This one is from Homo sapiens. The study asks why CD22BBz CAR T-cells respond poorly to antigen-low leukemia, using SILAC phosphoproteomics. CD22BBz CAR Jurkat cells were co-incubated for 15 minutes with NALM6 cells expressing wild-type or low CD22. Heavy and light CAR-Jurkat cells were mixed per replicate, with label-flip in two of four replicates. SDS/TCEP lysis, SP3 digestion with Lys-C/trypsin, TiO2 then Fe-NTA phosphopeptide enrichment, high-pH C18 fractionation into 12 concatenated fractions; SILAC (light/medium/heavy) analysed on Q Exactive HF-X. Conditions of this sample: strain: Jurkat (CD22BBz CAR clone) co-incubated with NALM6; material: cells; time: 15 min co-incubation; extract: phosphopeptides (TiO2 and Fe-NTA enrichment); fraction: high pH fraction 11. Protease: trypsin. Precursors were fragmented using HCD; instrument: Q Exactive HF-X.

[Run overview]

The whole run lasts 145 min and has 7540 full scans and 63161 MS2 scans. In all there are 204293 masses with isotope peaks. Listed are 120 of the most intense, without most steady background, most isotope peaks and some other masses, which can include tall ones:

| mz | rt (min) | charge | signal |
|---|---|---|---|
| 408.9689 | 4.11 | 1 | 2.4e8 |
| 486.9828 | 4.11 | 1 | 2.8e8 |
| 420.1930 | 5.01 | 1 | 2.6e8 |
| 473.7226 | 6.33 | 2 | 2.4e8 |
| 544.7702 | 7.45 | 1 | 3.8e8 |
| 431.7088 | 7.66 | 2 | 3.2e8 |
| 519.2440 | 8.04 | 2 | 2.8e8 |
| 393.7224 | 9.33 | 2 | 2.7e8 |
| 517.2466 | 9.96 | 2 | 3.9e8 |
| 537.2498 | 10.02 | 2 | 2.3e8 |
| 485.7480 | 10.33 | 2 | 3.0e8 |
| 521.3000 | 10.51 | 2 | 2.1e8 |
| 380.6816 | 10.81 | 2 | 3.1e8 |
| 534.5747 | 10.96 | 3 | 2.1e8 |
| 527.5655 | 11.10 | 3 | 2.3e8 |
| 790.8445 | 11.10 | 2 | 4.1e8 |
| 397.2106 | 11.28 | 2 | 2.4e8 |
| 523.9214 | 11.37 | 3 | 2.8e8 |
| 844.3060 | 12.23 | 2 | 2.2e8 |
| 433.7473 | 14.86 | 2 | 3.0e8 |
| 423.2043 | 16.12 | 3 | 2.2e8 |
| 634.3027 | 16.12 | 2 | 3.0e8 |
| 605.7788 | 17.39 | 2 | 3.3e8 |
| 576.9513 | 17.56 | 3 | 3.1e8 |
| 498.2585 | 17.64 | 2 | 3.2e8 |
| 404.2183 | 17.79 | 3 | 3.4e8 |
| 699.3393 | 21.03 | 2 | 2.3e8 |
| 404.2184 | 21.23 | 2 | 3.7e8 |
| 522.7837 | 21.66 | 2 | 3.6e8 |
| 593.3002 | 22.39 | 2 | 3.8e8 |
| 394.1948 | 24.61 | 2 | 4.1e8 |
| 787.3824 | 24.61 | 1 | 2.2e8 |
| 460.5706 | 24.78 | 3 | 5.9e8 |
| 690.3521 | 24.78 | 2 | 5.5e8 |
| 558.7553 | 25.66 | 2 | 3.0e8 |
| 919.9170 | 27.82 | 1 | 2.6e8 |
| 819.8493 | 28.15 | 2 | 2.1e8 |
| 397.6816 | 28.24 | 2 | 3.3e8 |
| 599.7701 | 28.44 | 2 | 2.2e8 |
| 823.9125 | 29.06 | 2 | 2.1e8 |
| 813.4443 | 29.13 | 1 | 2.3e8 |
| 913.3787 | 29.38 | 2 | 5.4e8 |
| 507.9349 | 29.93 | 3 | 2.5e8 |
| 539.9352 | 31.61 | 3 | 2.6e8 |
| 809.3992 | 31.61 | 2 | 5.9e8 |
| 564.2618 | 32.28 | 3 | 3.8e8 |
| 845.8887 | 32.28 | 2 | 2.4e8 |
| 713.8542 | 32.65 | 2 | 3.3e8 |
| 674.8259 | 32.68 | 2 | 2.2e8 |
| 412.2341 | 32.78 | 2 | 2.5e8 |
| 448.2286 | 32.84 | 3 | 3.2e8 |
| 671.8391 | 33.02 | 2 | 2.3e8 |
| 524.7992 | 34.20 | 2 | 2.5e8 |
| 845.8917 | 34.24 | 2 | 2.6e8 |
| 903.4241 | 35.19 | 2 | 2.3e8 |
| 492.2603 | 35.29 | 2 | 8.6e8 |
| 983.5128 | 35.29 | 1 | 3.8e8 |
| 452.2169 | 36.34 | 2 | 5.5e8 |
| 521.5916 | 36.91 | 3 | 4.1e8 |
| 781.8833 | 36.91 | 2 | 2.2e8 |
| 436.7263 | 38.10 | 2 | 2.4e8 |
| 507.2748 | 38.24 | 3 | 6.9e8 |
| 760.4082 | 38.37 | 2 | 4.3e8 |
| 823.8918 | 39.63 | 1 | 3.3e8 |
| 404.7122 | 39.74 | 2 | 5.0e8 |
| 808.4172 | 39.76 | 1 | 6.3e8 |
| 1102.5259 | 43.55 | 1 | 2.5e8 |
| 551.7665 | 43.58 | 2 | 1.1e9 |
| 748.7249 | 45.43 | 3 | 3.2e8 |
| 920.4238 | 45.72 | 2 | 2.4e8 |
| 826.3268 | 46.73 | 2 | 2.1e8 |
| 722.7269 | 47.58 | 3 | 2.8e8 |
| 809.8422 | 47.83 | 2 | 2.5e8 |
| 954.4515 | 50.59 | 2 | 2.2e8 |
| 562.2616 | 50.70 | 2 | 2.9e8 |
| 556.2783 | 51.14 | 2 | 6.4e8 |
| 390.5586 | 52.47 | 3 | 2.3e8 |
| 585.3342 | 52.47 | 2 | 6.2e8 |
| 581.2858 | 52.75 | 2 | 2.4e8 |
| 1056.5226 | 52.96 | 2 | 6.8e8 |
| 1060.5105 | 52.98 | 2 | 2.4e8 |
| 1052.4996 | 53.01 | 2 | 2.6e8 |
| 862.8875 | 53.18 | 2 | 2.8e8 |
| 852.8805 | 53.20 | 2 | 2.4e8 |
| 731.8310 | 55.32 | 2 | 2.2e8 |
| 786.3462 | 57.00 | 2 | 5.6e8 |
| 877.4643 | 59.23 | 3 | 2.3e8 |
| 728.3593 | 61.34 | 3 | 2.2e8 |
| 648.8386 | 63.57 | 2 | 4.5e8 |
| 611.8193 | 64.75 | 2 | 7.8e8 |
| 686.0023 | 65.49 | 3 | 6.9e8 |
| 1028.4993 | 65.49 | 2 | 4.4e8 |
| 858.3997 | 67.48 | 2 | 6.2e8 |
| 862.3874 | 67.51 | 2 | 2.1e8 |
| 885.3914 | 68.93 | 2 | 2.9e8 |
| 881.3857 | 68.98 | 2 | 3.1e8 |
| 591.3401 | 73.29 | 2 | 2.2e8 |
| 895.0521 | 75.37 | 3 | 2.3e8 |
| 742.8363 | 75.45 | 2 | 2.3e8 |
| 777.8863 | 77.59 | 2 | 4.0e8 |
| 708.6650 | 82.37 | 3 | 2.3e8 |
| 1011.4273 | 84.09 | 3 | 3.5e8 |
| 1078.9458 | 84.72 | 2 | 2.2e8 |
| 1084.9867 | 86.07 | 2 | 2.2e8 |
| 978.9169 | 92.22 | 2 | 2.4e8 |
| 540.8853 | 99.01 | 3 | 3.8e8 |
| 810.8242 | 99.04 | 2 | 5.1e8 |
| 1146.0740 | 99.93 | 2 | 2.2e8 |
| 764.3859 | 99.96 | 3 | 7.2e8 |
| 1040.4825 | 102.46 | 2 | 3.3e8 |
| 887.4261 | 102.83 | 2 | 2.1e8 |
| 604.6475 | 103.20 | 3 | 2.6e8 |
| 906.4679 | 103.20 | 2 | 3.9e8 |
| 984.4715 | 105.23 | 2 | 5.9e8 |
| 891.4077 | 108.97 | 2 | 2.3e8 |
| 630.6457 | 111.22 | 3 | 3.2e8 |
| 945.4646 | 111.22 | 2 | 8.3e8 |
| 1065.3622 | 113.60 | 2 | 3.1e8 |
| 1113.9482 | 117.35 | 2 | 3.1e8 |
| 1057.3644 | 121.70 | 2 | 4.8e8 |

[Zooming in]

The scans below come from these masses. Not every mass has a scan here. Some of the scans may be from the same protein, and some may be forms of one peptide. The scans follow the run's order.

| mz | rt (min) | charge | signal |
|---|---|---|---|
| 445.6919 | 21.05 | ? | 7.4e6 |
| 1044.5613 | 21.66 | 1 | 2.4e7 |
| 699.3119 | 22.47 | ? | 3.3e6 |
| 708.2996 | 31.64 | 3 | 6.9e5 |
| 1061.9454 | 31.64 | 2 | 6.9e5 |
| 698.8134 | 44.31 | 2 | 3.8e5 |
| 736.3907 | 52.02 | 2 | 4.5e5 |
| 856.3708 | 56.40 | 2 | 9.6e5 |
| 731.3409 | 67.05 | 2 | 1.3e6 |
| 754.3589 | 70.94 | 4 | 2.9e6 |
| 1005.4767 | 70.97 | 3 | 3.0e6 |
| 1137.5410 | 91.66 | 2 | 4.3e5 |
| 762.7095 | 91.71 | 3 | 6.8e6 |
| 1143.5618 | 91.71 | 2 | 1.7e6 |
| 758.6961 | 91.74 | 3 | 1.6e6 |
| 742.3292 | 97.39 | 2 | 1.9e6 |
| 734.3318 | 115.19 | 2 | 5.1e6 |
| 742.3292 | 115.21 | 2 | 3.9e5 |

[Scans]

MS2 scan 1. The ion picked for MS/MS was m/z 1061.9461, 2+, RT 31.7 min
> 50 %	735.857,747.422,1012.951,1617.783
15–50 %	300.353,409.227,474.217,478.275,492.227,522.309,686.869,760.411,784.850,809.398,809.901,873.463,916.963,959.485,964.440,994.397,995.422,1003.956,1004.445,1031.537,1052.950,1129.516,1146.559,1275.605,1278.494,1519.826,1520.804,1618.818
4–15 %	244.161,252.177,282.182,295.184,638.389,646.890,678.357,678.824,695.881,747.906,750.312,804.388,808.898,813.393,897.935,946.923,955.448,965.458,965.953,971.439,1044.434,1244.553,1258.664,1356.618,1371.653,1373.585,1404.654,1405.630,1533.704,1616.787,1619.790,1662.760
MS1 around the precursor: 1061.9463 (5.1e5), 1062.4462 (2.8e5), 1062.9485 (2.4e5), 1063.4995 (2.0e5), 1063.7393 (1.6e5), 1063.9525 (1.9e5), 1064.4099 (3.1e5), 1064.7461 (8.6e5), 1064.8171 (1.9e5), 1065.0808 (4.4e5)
Proposed peptide: DDK[Label:2H(4)]EEEEDGTGS[Phospho]PQLNNR[Label:13C(6)] 99%
Protein: Beta-arrestin-1 (ARRB1, P49407)
Peak labels: y(2)+ +NR[Label:13C(6)] at 295.184 | y(3)+ +N at 409.227 | y(4)+ +L at 522.309 | y(6)+ +PQ at 747.422 | y(8)+ +GS[Phospho] at 971.439 | y(10)+ +GT at 1129.516 | y(11)+ +D at 1244.553 | y(12)+ +E at 1373.585 | y(16)++ at 946.923 | y(17)++ +D at 1004.445 | b(4)+ at 492.227 | b(6)+ +EE at 750.312 | y(8)-H3PO4+ at 873.463 | y(10)-H3PO4+ at 1031.537 | y(11)-H3PO4+ at 1146.559 | y(12)-H3PO4+ at 1275.605 | y(13)-H3PO4+ at 1404.654 | y(14)-H3PO4+ at 1533.704 | y(16)-H3PO4++ at 897.935 | y(17)-H3PO4++ at 955.448 | y(17)-H2O++ at 995.422 | b(4)-H2O+ at 474.217 | b(12)-H3PO4+ at 1278.494 | p-H2O++ at 1052.950

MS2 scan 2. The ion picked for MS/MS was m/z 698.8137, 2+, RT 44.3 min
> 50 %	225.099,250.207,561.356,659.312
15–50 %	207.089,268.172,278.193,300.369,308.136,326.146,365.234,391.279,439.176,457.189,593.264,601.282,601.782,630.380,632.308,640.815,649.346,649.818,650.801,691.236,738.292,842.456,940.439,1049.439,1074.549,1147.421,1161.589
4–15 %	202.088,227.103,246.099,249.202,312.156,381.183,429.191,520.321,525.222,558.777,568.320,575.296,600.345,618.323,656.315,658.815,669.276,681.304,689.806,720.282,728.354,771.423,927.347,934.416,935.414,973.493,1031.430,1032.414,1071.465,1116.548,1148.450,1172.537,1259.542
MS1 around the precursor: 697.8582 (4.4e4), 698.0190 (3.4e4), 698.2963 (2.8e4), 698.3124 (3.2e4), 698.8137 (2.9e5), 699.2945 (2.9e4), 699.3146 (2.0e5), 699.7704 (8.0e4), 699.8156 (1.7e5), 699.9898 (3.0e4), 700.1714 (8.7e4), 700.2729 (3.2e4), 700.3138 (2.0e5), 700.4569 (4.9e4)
Proposed peptide: HSTMPDS[Phospho]PVDVK[Label:2H(4)] 99%
Protein: Protein CBFA2T1 (RUNX1T1, Q06455)
Peak labels: y(2)+ +VK[Label:2H(4)] at 250.207 | y(3)+ +D at 365.234 | y(5)+ +PV at 561.356 | y(6)+ +S[Phospho] at 728.354 | y(8)+ +PD at 940.439 | y(9)+ +M at 1071.465 | y(10)+ +T at 1172.537 | y(11)+ +S at 1259.542 | b(2)+ +HS at 225.099 | b(3)+ +T at 326.146 | b(4)+ +M at 457.189 | b(6)+ +PD at 669.276 | b(10)+ at 1147.421 | y(6)-H3PO4+ at 630.380 | y(8)-H3PO4+ at 842.456 | y(9)-H3PO4+ at 973.493 | y(10)-H3PO4+ at 1074.549 | y(11)-H3PO4+ at 1161.589 | b(2)-H2O+ at 207.089 | b(3)-H2O+ at 308.136 | b(4)-H2O+ at 439.176 | b(7)-H3PO4+ at 738.292 | b(9)-H3PO4+ at 934.416 | b(10)-H3PO4+ at 1049.439 | b(10)-H3PO4++ at 525.222 | a(4)+ at 429.191 | p-H3PO4++ at 649.818 | p-H2O++ at 689.806 | internal-PVD at 312.156 | internal-PDS[Phospho]PVD at 691.236

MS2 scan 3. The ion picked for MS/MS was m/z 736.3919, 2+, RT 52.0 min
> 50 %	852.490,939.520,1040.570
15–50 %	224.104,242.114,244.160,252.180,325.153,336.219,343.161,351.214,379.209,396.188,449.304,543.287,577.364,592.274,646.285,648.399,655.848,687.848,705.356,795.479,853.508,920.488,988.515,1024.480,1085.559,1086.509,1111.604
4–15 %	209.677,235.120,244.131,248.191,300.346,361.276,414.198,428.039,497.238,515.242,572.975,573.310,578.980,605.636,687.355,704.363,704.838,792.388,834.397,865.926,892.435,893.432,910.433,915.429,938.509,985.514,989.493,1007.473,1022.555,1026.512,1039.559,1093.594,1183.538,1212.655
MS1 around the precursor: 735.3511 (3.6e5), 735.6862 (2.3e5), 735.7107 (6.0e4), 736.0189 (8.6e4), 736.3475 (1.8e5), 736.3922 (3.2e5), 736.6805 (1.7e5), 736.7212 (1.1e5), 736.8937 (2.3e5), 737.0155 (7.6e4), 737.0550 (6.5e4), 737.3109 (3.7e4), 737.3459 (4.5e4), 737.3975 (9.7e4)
Proposed peptide: ATSTATSGFAGAIGQK[Label:2H(4)] 99%
Protein: Peroxisomal multifunctional enzyme type 2 (HSD17B4, P51659)
Peak labels: y(3)+ +GQK[Label:2H(4)] at 336.219 | y(4)+ +I at 449.304 | y(6)+ +GA at 577.364 | y(7)+ +A at 648.399 | y(9)+ +GF at 852.490 | y(10)+ +S at 939.520 | y(11)+ +T at 1040.570 | y(12)+ +A at 1111.604 | y(13)+ +T at 1212.655 | y(11)-H2O+ at 1022.555 | y(12)-H2O+ at 1093.594 | b(3)-H2O+ at 242.114 | b(4)-H2O+ at 343.161 | b(5)-H2O+ at 414.198 | b(6)-H2O+ at 515.242

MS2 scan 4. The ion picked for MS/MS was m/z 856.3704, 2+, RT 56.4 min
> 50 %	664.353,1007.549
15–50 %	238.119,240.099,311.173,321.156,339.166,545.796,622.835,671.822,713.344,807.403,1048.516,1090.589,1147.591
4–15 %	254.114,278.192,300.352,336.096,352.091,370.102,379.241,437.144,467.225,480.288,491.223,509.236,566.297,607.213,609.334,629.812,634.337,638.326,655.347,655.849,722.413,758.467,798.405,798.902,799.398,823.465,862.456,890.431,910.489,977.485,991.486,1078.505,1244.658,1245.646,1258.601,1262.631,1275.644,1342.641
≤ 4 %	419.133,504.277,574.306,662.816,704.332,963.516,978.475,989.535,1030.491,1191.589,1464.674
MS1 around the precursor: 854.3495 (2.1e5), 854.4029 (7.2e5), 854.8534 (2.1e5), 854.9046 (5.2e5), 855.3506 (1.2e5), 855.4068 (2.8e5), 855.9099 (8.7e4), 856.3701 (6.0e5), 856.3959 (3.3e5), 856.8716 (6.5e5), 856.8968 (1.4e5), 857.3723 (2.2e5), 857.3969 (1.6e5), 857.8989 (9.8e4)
Proposed peptide: STT[Phospho]PGT[Phospho]PSTIETTPR[Label:13C(6)] 65%; or S[Phospho]TTPGT[Phospho]PSTIETTPR[Label:13C(6)] 25%
Protein: Protein CBFA2T1 (RUNX1T1, Q06455)
Peak labels (first sequence): y(2)+ +PR[Label:13C(6)] at 278.192 | y(3)+ +T at 379.241 | y(4)+ +T at 480.288 | y(5)+ +E at 609.334 | y(6)+ +I at 722.413 | y(7)+ +T at 823.465 | y(8)+ +S at 910.489 | y(9)+ +P at 1007.549 | y(9)++ at 504.277 | y(12)+ +PGT[Phospho] at 1342.641 | y(12)++ at 671.822 | b(3)+ +STT[Phospho] at 370.102 | y(9)-H2O+ at 989.535 | y(10)-H3PO4+ at 1090.589 | y(10)-H3PO4++ at 545.796 | y(11)-H3PO4++ at 574.306 | y(12)-H3PO4+ at 1244.658 | y(12)-H3PO4++ at 622.835 | y(12)-H2O++ at 662.816 | y(13)-H3PO4++ at 713.344 | b(3)-H2O+ at 352.091 | b(6)-H3PO4+ at 607.213 | internal-T[Phospho]PG at 336.096 | internal-TT[Phospho]PG at 437.144

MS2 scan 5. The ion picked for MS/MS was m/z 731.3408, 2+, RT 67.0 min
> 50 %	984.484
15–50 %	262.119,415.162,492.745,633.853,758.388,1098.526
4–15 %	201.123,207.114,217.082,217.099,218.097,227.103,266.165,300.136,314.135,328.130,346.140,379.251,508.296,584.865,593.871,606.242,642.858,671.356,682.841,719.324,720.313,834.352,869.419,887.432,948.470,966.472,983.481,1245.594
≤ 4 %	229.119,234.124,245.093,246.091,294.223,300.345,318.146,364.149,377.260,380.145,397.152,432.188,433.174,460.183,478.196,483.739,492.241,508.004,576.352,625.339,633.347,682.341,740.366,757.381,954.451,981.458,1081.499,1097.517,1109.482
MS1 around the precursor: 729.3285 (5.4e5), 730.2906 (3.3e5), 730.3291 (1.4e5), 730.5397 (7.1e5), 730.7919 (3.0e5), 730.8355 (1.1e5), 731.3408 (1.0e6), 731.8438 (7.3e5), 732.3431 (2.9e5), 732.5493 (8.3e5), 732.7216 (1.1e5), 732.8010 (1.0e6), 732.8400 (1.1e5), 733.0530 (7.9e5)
Proposed peptide: ESFNPESYELDK[Label:2H(4)] 99%
Protein: Selenide, water dikinase 1 (SEPHS1, P49903)
Peak labels: y(2)+ +DK[Label:2H(4)] at 266.165 | y(3)+ +L at 379.251 | y(4)+ +E at 508.296 | y(5)+ +Y at 671.356 | y(6)+ +S at 758.388 | y(7)+ +E at 887.432 | y(8)+ +P at 984.484 | y(8)++ at 492.745 | y(9)+ +N at 1098.526 | y(10)+ +F at 1245.594 | b(2)+ +ES at 217.082 | b(3)+ +F at 364.149 | b(4)+ +N at 478.196 | y(7)-H2O+ at 869.419 | y(8)-H2O+ at 966.472 | y(8)-H2O++ at 483.739 | y(9)-NH3+ at 1081.499 | b(3)-H2O+ at 346.140 | b(4)-H2O+ at 460.183 | internal-LD-CO at 201.123 | internal-PE at 227.103 | internal-LD at 229.119 | internal-FN-CO at 234.124 | internal-FN at 262.119 | internal-PES at 314.135 | internal-ESY at 380.145 | internal-PESYE at 606.242 | internal-PESYEL at 719.324

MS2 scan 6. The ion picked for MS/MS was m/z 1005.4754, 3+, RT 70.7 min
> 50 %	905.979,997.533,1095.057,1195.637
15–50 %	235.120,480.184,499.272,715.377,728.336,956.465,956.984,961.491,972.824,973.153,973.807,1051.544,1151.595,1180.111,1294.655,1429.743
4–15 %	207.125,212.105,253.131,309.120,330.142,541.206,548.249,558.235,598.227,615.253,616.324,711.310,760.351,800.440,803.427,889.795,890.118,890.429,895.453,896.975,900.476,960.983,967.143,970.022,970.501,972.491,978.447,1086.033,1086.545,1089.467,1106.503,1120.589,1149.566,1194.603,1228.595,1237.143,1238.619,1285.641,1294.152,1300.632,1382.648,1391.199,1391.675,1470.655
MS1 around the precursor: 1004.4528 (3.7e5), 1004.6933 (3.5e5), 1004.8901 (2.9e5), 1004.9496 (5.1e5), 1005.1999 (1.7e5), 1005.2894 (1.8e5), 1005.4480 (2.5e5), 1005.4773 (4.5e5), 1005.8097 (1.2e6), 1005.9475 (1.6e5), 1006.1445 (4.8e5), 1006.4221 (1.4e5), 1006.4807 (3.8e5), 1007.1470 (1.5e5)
Proposed peptide: YS[Phospho]PNNGLSYQPNGLPHPTPPPPQHYR[Label:13C(6)] 99%
Protein: Protein CBFA2T1 (RUNX1T1, Q06455)
Peak labels: y(6)+ at 803.427 | y(7)+ +P at 900.476 | y(8)+ +P at 997.533 | y(8)++ at 499.272 | y(10)+ +PT at 1195.637 | y(12)+ +PH at 1429.743 | y(12)++ at 715.377 | y(14)++ +GL at 800.440 | y(16)++ +PN at 905.979 | y(17)++ +Q at 970.022 | y(18)++ +Y at 1051.544 | y(19)++ +S at 1095.057 | y(20)++ +L at 1151.595 | y(21)++ +G at 1180.111 | y(22)++ +N at 1237.143 | y(23)++ +N at 1294.152 | y(24)+++ +P at 895.453 | b(20)++ at 1106.503 | y(16)-H2O++ at 896.975 | y(17)-NH3++ at 961.491 | y(19)-NH3++ at 1086.545 | y(23)-NH3++ at 1285.641 | b(3)-H3PO4+ at 330.142 | b(5)-H3PO4+ at 558.235 | b(6)-H3PO4+ at 615.253 | b(7)-H3PO4+ at 728.336 | b(9)-H3PO4+ at 978.447 | p-H3PO4+++ at 972.824 | internal-PH-CO at 207.125 | internal-PN at 212.105 | internal-PH at 235.120 | internal-PNGLPH at 616.324 | p-H3PO4+++ isotope at 973.153 | y(23)++ isotope at 1294.655

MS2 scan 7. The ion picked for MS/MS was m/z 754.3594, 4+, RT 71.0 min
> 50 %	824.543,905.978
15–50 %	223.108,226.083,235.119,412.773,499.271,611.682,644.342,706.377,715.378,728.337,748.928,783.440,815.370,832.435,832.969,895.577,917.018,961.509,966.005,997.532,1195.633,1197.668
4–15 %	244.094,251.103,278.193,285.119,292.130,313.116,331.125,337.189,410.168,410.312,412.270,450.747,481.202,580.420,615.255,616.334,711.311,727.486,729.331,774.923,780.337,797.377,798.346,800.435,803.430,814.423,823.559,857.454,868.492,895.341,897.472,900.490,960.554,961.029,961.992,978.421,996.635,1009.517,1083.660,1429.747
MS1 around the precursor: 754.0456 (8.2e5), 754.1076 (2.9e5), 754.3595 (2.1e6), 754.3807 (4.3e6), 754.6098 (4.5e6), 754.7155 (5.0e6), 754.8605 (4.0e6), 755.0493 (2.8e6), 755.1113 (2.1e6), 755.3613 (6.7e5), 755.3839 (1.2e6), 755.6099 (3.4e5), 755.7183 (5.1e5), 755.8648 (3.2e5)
The same neutral mass as scan 6, in a different charge state and at about the same time. The peaks in common include scan 6's y(7)+, y(8)+, y(8)++, y(10)+, y(12)+, y(12)++, y(14)++ and y(16)++.
Proposed peptide: YS[Phospho]PNNGLSYQPNGLPHPTPPPPQHYR[Label:13C(6)] 90%; or YSPNNGLS[Phospho]YQPNGLPHPTPPPPQHYR[Label:13C(6)] 5%
Protein: Protein CBFA2T1 (RUNX1T1, Q06455)
Peak labels (first sequence): y(5)+ at 706.377 | y(6)+ +P at 803.430 | y(7)+ +P at 900.490 | y(7)++ at 450.747 | y(8)+ +P at 997.532 | y(8)++ at 499.271 | y(10)+ +PT at 1195.633 | y(12)+ +PH at 1429.747 | y(12)++ at 715.378 | y(14)++ +GL at 800.435 | y(15)++ +N at 857.454 | y(16)++ +P at 905.978 | y(16)-NH3++ at 897.472 | b(6)-H3PO4+ at 615.255 | b(7)-H3PO4+ at 728.337 | b(8)-H3PO4+ at 815.370 | b(8)-H2O+ at 895.341

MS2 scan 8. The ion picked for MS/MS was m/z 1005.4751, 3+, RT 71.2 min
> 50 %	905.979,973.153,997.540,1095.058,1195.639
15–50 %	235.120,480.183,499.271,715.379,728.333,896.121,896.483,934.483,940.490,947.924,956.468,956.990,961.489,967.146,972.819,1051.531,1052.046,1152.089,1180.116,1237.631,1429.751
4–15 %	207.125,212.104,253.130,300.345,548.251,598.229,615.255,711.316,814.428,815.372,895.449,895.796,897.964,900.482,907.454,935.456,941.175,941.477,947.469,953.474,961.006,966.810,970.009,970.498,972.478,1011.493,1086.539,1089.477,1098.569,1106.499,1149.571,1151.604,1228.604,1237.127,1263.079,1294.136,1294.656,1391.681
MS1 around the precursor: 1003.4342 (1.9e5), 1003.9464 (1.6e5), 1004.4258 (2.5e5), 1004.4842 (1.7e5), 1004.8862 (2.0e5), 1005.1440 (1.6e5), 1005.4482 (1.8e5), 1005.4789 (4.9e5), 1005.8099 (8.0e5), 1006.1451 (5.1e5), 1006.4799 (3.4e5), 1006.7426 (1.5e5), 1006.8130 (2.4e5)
The same precursor as scan 6 and at about the same time. Recurring here: scan 6's y(12)++, y(16)++, y(17)++, y(18)++, y(19)++, y(20)++, y(21)++ and y(22)++.
Proposed peptide: YS[Phospho]PNNGLSYQPNGLPHPTPPPPQHYR[Label:13C(6)] 99%
Protein: Protein CBFA2T1 (RUNX1T1, Q06455)
Peak labels: y(7)+ at 900.482 | y(8)+ +P at 997.540 | y(8)++ at 499.271 | y(9)+ +T at 1098.569 | y(10)+ +P at 1195.639 | y(12)+ +PH at 1429.751 | y(12)++ at 715.379 | y(16)++ at 905.979 | y(17)++ +Q at 970.009 | y(18)++ +Y at 1051.531 | y(19)++ +S at 1095.058 | y(20)++ +L at 1151.604 | y(21)++ +G at 1180.116 | y(22)++ +N at 1237.127 | b(20)++ at 1106.499 | y(17)-H2O++ at 961.006 | y(17)-NH3++ at 961.489 | y(19)-NH3++ at 1086.539 | y(22)-NH3++ at 1228.604 | b(6)-H3PO4+ at 615.255 | b(7)-H3PO4+ at 728.333 | b(8)-H3PO4+ at 815.372 | p-H3PO4+++ at 972.819 | internal-PH-CO at 207.125 | internal-PN at 212.104 | internal-PH at 235.120 | p-H3PO4+++ isotope at 973.153 | y(22)++ isotope at 1237.631

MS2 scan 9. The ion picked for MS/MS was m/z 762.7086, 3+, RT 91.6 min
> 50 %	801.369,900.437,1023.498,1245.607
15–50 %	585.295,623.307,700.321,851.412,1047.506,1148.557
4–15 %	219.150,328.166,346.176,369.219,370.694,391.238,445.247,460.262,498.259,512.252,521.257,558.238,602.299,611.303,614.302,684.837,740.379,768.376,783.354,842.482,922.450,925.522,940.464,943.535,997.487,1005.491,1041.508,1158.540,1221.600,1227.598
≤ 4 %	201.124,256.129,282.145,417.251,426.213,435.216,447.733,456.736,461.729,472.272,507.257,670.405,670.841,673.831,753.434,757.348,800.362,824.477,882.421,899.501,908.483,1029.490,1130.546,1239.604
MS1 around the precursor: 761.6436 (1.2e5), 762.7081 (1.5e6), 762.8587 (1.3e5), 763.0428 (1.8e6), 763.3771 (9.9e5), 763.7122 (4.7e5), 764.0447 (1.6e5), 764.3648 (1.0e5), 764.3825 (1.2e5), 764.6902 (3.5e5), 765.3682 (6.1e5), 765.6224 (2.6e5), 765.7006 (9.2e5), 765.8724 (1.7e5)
Proposed peptide: DLR[Label:13C(6)]S[Phospho]PLTATPTFVTDSESTR[Label:13C(6)] 99%
Protein: Nuclear receptor subfamily 2 group C member 1 (NR2C1, P13056)
Peak labels: y(3)+ +STR[Label:13C(6)] at 369.219 | y(4)+ +E at 498.259 | y(5)+ +S at 585.295 | y(6)+ +D at 700.321 | y(7)+ +T at 801.369 | y(8)+ +V at 900.437 | y(9)+ +F at 1047.506 | y(10)+ +T at 1148.557 | y(11)+ +P at 1245.607 | y(11)++ at 623.307 | y(12)++ +T at 673.831 | b(3)+ +DLR[Label:13C(6)] at 391.238 | b(4)+ +S[Phospho] at 558.238 | b(6)+ +PL at 768.376 | b(7)++ +T at 435.216 | b(8)+ +A at 940.464 | b(9)+ +T at 1041.508 | b(9)++ at 521.257 | b(11)+ +PT at 1239.604 | b(15)++ at 851.412 | y(7)-H2O+ at 783.354 | y(8)-H2O+ at 882.421 | y(10)-H2O+ at 1130.546 | y(11)-H2O+ at 1227.598 | y(11)-H2O++ at 614.302 | b(4)-H3PO4+ at 460.262 | b(7)-H2O++ at 426.213 | b(8)-H3PO4+ at 842.482 | b(8)-H2O+ at 922.450 | b(8)-H2O++ at 461.729 | b(9)-H3PO4+ at 943.535 | b(9)-H2O+ at 1023.498 | b(9)-H3PO4++ at 472.272 | b(9)-H2O++ at 512.252 | b(11)-H2O+ at 1221.600 | b(11)-H2O++ at 611.303 | b(12)-H2O++ at 684.837 | a(2)+ at 201.124 | a(6)+ at 740.379 | internal-PTF-H2O at 328.166 | internal-PTF at 346.176 | internal-PTFV at 445.247

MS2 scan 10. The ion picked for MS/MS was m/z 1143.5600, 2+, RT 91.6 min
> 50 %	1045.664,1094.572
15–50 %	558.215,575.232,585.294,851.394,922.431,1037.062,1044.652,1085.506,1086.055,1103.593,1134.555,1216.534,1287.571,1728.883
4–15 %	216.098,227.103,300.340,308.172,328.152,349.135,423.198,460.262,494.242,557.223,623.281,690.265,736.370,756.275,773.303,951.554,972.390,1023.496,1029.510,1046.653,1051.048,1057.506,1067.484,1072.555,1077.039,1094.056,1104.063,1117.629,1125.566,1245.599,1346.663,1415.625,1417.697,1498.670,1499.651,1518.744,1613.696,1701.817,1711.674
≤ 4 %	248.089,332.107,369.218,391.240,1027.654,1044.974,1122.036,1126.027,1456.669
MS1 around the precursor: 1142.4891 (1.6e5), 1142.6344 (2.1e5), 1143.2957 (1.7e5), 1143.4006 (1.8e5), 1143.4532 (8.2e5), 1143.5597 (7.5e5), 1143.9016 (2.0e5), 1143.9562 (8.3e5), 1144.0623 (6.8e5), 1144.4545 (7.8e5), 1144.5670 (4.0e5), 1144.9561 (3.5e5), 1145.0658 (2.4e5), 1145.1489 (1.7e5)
Same neutral mass as scan 9, at another charge and at about the same time. Recurring here: scan 9's b(3)+, y(3)+, y(5)+ and y(11)+.
Proposed peptide: DLR[Label:13C(6)]S[Phospho]PLTATPTFVTDSESTR[Label:13C(6)] 99%
Protein: Nuclear receptor subfamily 2 group C member 1 (NR2C1, P13056)
Peak labels: y(3)+ +STR[Label:13C(6)] at 369.218 | y(5)+ +SE at 585.294 | y(11)+ at 1245.599 | y(12)+ +T at 1346.663 | y(13)+ +A at 1417.697 | y(14)+ +T at 1518.744 | y(16)+ +PL at 1728.883 | y(18)++ +R[Label:13C(6)]S[Phospho] at 1029.510 | y(19)++ +L at 1086.055 | b(3)+ +DLR[Label:13C(6)] at 391.240 | b(15)+ at 1701.817 | y(19)-H3PO4++ at 1037.062 | y(19)-H2O++ at 1077.039 | b(4)-H3PO4+ at 460.262 | b(9)-H2O+ at 1023.496 | b(19)-NH3++ at 1044.974 | p-H3PO4++ at 1094.572 | p-H2O++ at 1134.555

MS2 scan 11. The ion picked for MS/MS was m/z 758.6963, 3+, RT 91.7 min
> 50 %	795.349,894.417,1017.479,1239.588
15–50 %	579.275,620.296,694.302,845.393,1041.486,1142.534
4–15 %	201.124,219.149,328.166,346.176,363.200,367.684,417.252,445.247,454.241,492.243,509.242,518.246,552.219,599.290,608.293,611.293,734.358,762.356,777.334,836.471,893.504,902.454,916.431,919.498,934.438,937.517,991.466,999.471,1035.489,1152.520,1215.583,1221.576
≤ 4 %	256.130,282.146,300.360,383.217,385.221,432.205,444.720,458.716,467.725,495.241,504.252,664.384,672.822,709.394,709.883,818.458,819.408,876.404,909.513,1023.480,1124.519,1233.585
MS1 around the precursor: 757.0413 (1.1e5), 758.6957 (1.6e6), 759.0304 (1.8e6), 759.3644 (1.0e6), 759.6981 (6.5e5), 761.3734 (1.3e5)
Proposed peptide: DLRS[Phospho]PLTATPTFVTDSESTR 99%
Protein: Nuclear receptor subfamily 2 group C member 1 (NR2C1, P13056)
Peak labels: y(3)+ +STR at 363.200 | y(4)+ +E at 492.243 | y(5)+ +S at 579.275 | y(6)+ +D at 694.302 | y(7)+ +T at 795.349 | y(8)+ +V at 894.417 | y(9)+ +F at 1041.486 | y(10)+ +T at 1142.534 | y(11)+ +P at 1239.588 | y(11)++ at 620.296 | y(18)++ at 1023.480 | b(3)+ +DLR at 385.221 | b(4)+ +S[Phospho] at 552.219 | b(6)+ +PL at 762.356 | b(7)++ +T at 432.205 | b(8)+ +A at 934.438 | b(8)++ at 467.725 | b(9)+ +T at 1035.489 | b(9)++ at 518.246 | b(11)+ +PT at 1233.585 | y(3)-NH3+ at 346.176 | y(7)-H2O+ at 777.334 | y(8)-H2O+ at 876.404 | y(10)-H2O+ at 1124.519 | y(11)-H2O+ at 1221.576 | y(11)-H2O++ at 611.293 | b(4)-H3PO4+ at 454.241 | b(6)-H3PO4+ at 664.384 | b(7)-H2O+ at 845.393 | b(7)-H3PO4++ at 383.217 | b(8)-H3PO4+ at 836.471 | b(8)-H2O+ at 916.431 | b(8)-H2O++ at 458.716 | b(9)-H3PO4+ at 937.517 | b(9)-H2O+ at 1017.479 | b(9)-H2O++ at 509.242 | b(11)-H2O+ at 1215.583 | b(11)-H2O++ at 608.293 | a(2)+ at 201.124 | a(6)+ at 734.358 | internal-PTFV at 445.247

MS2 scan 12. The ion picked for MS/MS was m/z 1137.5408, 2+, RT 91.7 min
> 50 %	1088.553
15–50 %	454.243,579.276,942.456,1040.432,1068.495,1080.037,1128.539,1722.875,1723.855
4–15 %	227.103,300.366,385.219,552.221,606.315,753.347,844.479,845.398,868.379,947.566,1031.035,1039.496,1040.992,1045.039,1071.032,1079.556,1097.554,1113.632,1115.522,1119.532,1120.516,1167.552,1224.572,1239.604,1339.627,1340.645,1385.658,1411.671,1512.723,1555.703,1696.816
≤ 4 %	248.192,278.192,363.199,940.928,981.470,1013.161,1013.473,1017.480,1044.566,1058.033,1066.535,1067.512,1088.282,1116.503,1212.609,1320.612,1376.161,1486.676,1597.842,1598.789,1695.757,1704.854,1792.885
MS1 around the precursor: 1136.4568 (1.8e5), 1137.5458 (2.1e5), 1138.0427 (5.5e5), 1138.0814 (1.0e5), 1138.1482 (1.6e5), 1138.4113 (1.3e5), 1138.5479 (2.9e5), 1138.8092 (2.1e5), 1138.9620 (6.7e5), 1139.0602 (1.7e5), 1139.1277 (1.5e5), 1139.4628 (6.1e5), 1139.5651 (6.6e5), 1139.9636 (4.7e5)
Same neutral mass as scan 11, in a different charge state and at about the same time. The peaks in common include that scan's b(3)+, b(4)+, y(3)+, y(5)+ and y(11)+.
Proposed peptide: DLRS[Phospho]PLTATPTFVTDSESTR 90%
Protein: Nuclear receptor subfamily 2 group C member 1 (NR2C1, P13056)
Peak labels: y(3)+ +STR at 363.199 | y(5)+ +SE at 579.276 | y(11)+ at 1239.604 | y(12)+ +T at 1340.645 | y(13)+ +A at 1411.671 | y(14)+ +T at 1512.723 | y(16)+ +PL at 1722.875 | y(19)++ +LRS[Phospho] at 1080.037 | b(3)+ +DLR at 385.219 | b(4)+ +S[Phospho] at 552.221 | y(16)-H2O+ at 1704.854 | y(19)-H3PO4++ at 1031.035 | y(19)-H2O++ at 1071.032 | b(4)-H3PO4+ at 454.243 | b(7)-H2O+ at 845.398 | b(9)-H2O+ at 1017.480 | b(10)-NH3+ at 1115.522 | b(15)-H3PO4+ at 1597.842 | p-H3PO4++ at 1088.553 | p-H2O++ at 1128.539

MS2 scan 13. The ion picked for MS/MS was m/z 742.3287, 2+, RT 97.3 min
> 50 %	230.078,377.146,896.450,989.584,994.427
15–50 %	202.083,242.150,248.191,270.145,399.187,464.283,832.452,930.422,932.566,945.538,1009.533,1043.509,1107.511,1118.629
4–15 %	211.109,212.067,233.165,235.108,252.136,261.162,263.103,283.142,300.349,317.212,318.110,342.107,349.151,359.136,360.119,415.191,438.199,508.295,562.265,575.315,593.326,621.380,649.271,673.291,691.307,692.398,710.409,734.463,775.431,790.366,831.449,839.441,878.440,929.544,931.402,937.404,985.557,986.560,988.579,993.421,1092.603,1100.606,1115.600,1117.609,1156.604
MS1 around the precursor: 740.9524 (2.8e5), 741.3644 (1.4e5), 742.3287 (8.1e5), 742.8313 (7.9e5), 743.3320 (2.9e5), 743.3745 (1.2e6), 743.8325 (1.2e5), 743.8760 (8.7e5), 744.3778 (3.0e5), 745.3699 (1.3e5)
Proposed peptide: NDFLGM[Oxidation]VEFS[Phospho]PK[Label:2H(4)] 99%
Protein: RasGAP-activating-like protein 1 (RASAL1, O95294)
Peak labels: y(2)+ +PK[Label:2H(4)] at 248.191 | y(3)+ +S[Phospho] at 415.191 | y(5)+ +EF at 691.307 | y(6)+ +V at 790.366 | y(7)+ +M[Oxidation] at 937.404 | y(8)+ +G at 994.427 | y(9)+ +L at 1107.511 | b(2)+ +ND at 230.078 | b(3)+ +F at 377.146 | y(3)-H3PO4+ at 317.212 | y(4)-H3PO4+ at 464.283 | y(5)-H3PO4+ at 593.326 | y(5)-H2O+ at 673.291 | y(6)-H3PO4+ at 692.398 | y(8)-H3PO4+ at 896.450 | y(9)-H3PO4+ at 1009.533 | y(9)-CH4SO+ at 1043.509 | y(10)-H3PO4+ at 1156.604 | b(2)-H2O+ at 212.067 | b(3)-H2O+ at 359.136 | b(3)-NH3+ at 360.119 | a(2)+ at 202.083 | a(3)+ at 349.151 | internal-FL-CO at 233.165 | internal-DF-CO at 235.108 | internal-FL at 261.162 | internal-DF at 263.103

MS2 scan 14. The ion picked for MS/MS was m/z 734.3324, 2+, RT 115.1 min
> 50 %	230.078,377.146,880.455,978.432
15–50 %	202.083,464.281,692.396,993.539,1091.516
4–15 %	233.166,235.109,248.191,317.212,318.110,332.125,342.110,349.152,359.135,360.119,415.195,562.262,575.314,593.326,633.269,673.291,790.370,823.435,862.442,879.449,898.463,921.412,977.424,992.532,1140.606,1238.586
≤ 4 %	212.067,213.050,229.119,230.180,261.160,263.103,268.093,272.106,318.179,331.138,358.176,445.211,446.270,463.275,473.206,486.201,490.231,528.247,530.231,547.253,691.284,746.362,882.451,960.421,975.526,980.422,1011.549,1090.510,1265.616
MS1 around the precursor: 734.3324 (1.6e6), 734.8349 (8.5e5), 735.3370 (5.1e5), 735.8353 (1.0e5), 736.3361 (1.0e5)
Against scan 13, this peptide measures about 15.99 Da lighter. Recurring here: that scan's b(2)+, b(3)+, y(2)+, y(3)+ and y(6)+. Moved by the same mass: scan 13's y(7)+ to 921.412, y(8)+ to 978.432, y(9)+ to 1091.516.
Proposed peptide: NDFLGMVEFS[Phospho]PK[Label:2H(4)] 99%
Protein: RasGAP-activating-like protein 1 (RASAL1, O95294)
Peak labels: y(2)+ +PK[Label:2H(4)] at 248.191 | y(3)+ +S[Phospho] at 415.195 | y(4)+ +F at 562.262 | y(6)+ +VE at 790.370 | y(7)+ +M at 921.412 | y(8)+ +G at 978.432 | y(9)+ +L at 1091.516 | y(10)+ +F at 1238.586 | b(2)+ +ND at 230.078 | b(3)+ +F at 377.146 | b(4)+ +L at 490.231 | b(5)+ +G at 547.253 | y(2)-H2O+ at 230.180 | y(3)-H3PO4+ at 317.212 | y(4)-H3PO4+ at 464.281 | y(5)-H3PO4+ at 593.326 | y(5)-H2O+ at 673.291 | y(6)-H3PO4+ at 692.396 | y(7)-H3PO4+ at 823.435 | y(8)-H3PO4+ at 880.455 | y(8)-H2O+ at 960.421 | y(9)-H3PO4+ at 993.539 | y(10)-H3PO4+ at 1140.606 | b(2)-H2O+ at 212.067 | b(2)-NH3+ at 213.050 | b(3)-H2O+ at 359.135 | b(3)-NH3+ at 360.119 | b(4)-NH3+ at 473.206 | b(5)-NH3+ at 530.231 | a(2)+ at 202.083 | a(3)+ at 349.152 | internal-VE at 229.119 | internal-FL-CO at 233.166 | internal-DF-CO at 235.109 | internal-FL at 261.160 | internal-DF at 263.103

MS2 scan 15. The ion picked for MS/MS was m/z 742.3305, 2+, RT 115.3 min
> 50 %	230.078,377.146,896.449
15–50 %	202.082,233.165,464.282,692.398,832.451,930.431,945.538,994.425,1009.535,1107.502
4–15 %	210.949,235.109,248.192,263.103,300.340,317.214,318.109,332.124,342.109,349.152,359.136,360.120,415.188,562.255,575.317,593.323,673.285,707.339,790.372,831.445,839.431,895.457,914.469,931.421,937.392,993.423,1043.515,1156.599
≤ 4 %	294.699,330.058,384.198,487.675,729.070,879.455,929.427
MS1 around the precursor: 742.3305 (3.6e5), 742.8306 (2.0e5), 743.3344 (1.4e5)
Same precursor as scan 13, but 18 min later. Recurring here: that scan's b(2)+, b(3)+, y(2)+, y(3)+, y(6)+, y(7)+, y(8)+ and y(9)+.
Proposed peptide: NDFLGM[Oxidation]VEFS[Phospho]PK[Label:2H(4)] 99%
Protein: RasGAP-activating-like protein 1 (RASAL1, O95294)
Peak labels: y(2)+ +PK[Label:2H(4)] at 248.192 | y(3)+ +S[Phospho] at 415.188 | y(4)+ +F at 562.255 | y(6)+ +VE at 790.372 | y(7)+ +M[Oxidation] at 937.392 | y(8)+ +G at 994.425 | y(9)+ +L at 1107.502 | b(2)+ +ND at 230.078 | b(3)+ +F at 377.146 | y(3)-H3PO4+ at 317.214 | y(4)-H3PO4+ at 464.282 | y(5)-H3PO4+ at 593.323 | y(5)-H2O+ at 673.285 | y(6)-H3PO4+ at 692.398 | y(7)-H3PO4+ at 839.431 | y(8)-H3PO4+ at 896.449 | y(8)-CH4SO+ at 930.431 | y(9)-H3PO4+ at 1009.535 | y(9)-CH4SO+ at 1043.515 | y(10)-H3PO4+ at 1156.599 | b(3)-H2O+ at 359.136 | b(3)-NH3+ at 360.120 | a(2)+ at 202.082 | a(3)+ at 349.152 | internal-DF-CO at 235.109 | internal-DF at 263.103

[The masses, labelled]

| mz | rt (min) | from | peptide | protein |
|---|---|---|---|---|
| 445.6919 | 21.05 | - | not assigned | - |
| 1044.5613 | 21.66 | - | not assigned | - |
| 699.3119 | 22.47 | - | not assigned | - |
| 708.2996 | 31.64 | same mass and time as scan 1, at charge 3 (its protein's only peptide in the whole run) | DDK[Label:2H(4)]EEEEDGTGS[Phospho]PQLNNR[Label:13C(6)] | ARRB1 (rests on one peptide) |
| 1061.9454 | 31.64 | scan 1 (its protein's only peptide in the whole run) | DDK[Label:2H(4)]EEEEDGTGS[Phospho]PQLNNR[Label:13C(6)] | ARRB1 (rests on one peptide) |
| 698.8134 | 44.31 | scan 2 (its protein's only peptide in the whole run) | HSTMPDS[Phospho]PVDVK[Label:2H(4)] | RUNX1T1 (rests on one peptide) |
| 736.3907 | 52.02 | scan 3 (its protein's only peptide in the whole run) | ATSTATSGFAGAIGQK[Label:2H(4)] | HSD17B4 (rests on one peptide) |
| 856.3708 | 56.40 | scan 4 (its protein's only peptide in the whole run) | STT[Phospho]PGT[Phospho]PSTIETTPR[Label:13C(6)] (site uncertain) | RUNX1T1 (rests on one peptide) |
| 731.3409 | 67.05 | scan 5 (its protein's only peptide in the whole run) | ESFNPESYELDK[Label:2H(4)] | SEPHS1 (rests on one peptide) |
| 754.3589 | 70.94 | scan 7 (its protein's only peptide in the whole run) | YS[Phospho]PNNGLSYQPNGLPHPTPPPPQHYR[Label:13C(6)] (site uncertain) | RUNX1T1 (rests on one peptide) |
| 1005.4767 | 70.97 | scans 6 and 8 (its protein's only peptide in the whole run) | YS[Phospho]PNNGLSYQPNGLPHPTPPPPQHYR[Label:13C(6)] | RUNX1T1 (rests on one peptide) |
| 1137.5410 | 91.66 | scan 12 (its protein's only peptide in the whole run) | DLRS[Phospho]PLTATPTFVTDSESTR | NR2C1 (rests on one peptide) |
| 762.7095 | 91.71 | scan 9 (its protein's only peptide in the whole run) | DLR[Label:13C(6)]S[Phospho]PLTATPTFVTDSESTR[Label:13C(6)] | NR2C1 (rests on one peptide) |
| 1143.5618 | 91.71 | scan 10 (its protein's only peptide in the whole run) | DLR[Label:13C(6)]S[Phospho]PLTATPTFVTDSESTR[Label:13C(6)] | NR2C1 (rests on one peptide) |
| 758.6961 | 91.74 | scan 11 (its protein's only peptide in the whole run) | DLRS[Phospho]PLTATPTFVTDSESTR | NR2C1 (rests on one peptide) |
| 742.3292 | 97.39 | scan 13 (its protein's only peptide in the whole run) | NDFLGM[Oxidation]VEFS[Phospho]PK[Label:2H(4)] | RASAL1 (rests on one peptide) |
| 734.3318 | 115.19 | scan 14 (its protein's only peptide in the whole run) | NDFLGMVEFS[Phospho]PK[Label:2H(4)] | RASAL1 (rests on one peptide) |
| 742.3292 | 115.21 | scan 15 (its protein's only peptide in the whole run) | NDFLGM[Oxidation]VEFS[Phospho]PK[Label:2H(4)] | RASAL1 (rests on one peptide) |

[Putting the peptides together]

- Scans 2, 4, 6, 7 and 8: 3 peptides of Protein CBFA2T1 (RUNX1T1, Q06455). These scans cover residues 35-46, 276-301 and 590-604 of its 604 residues.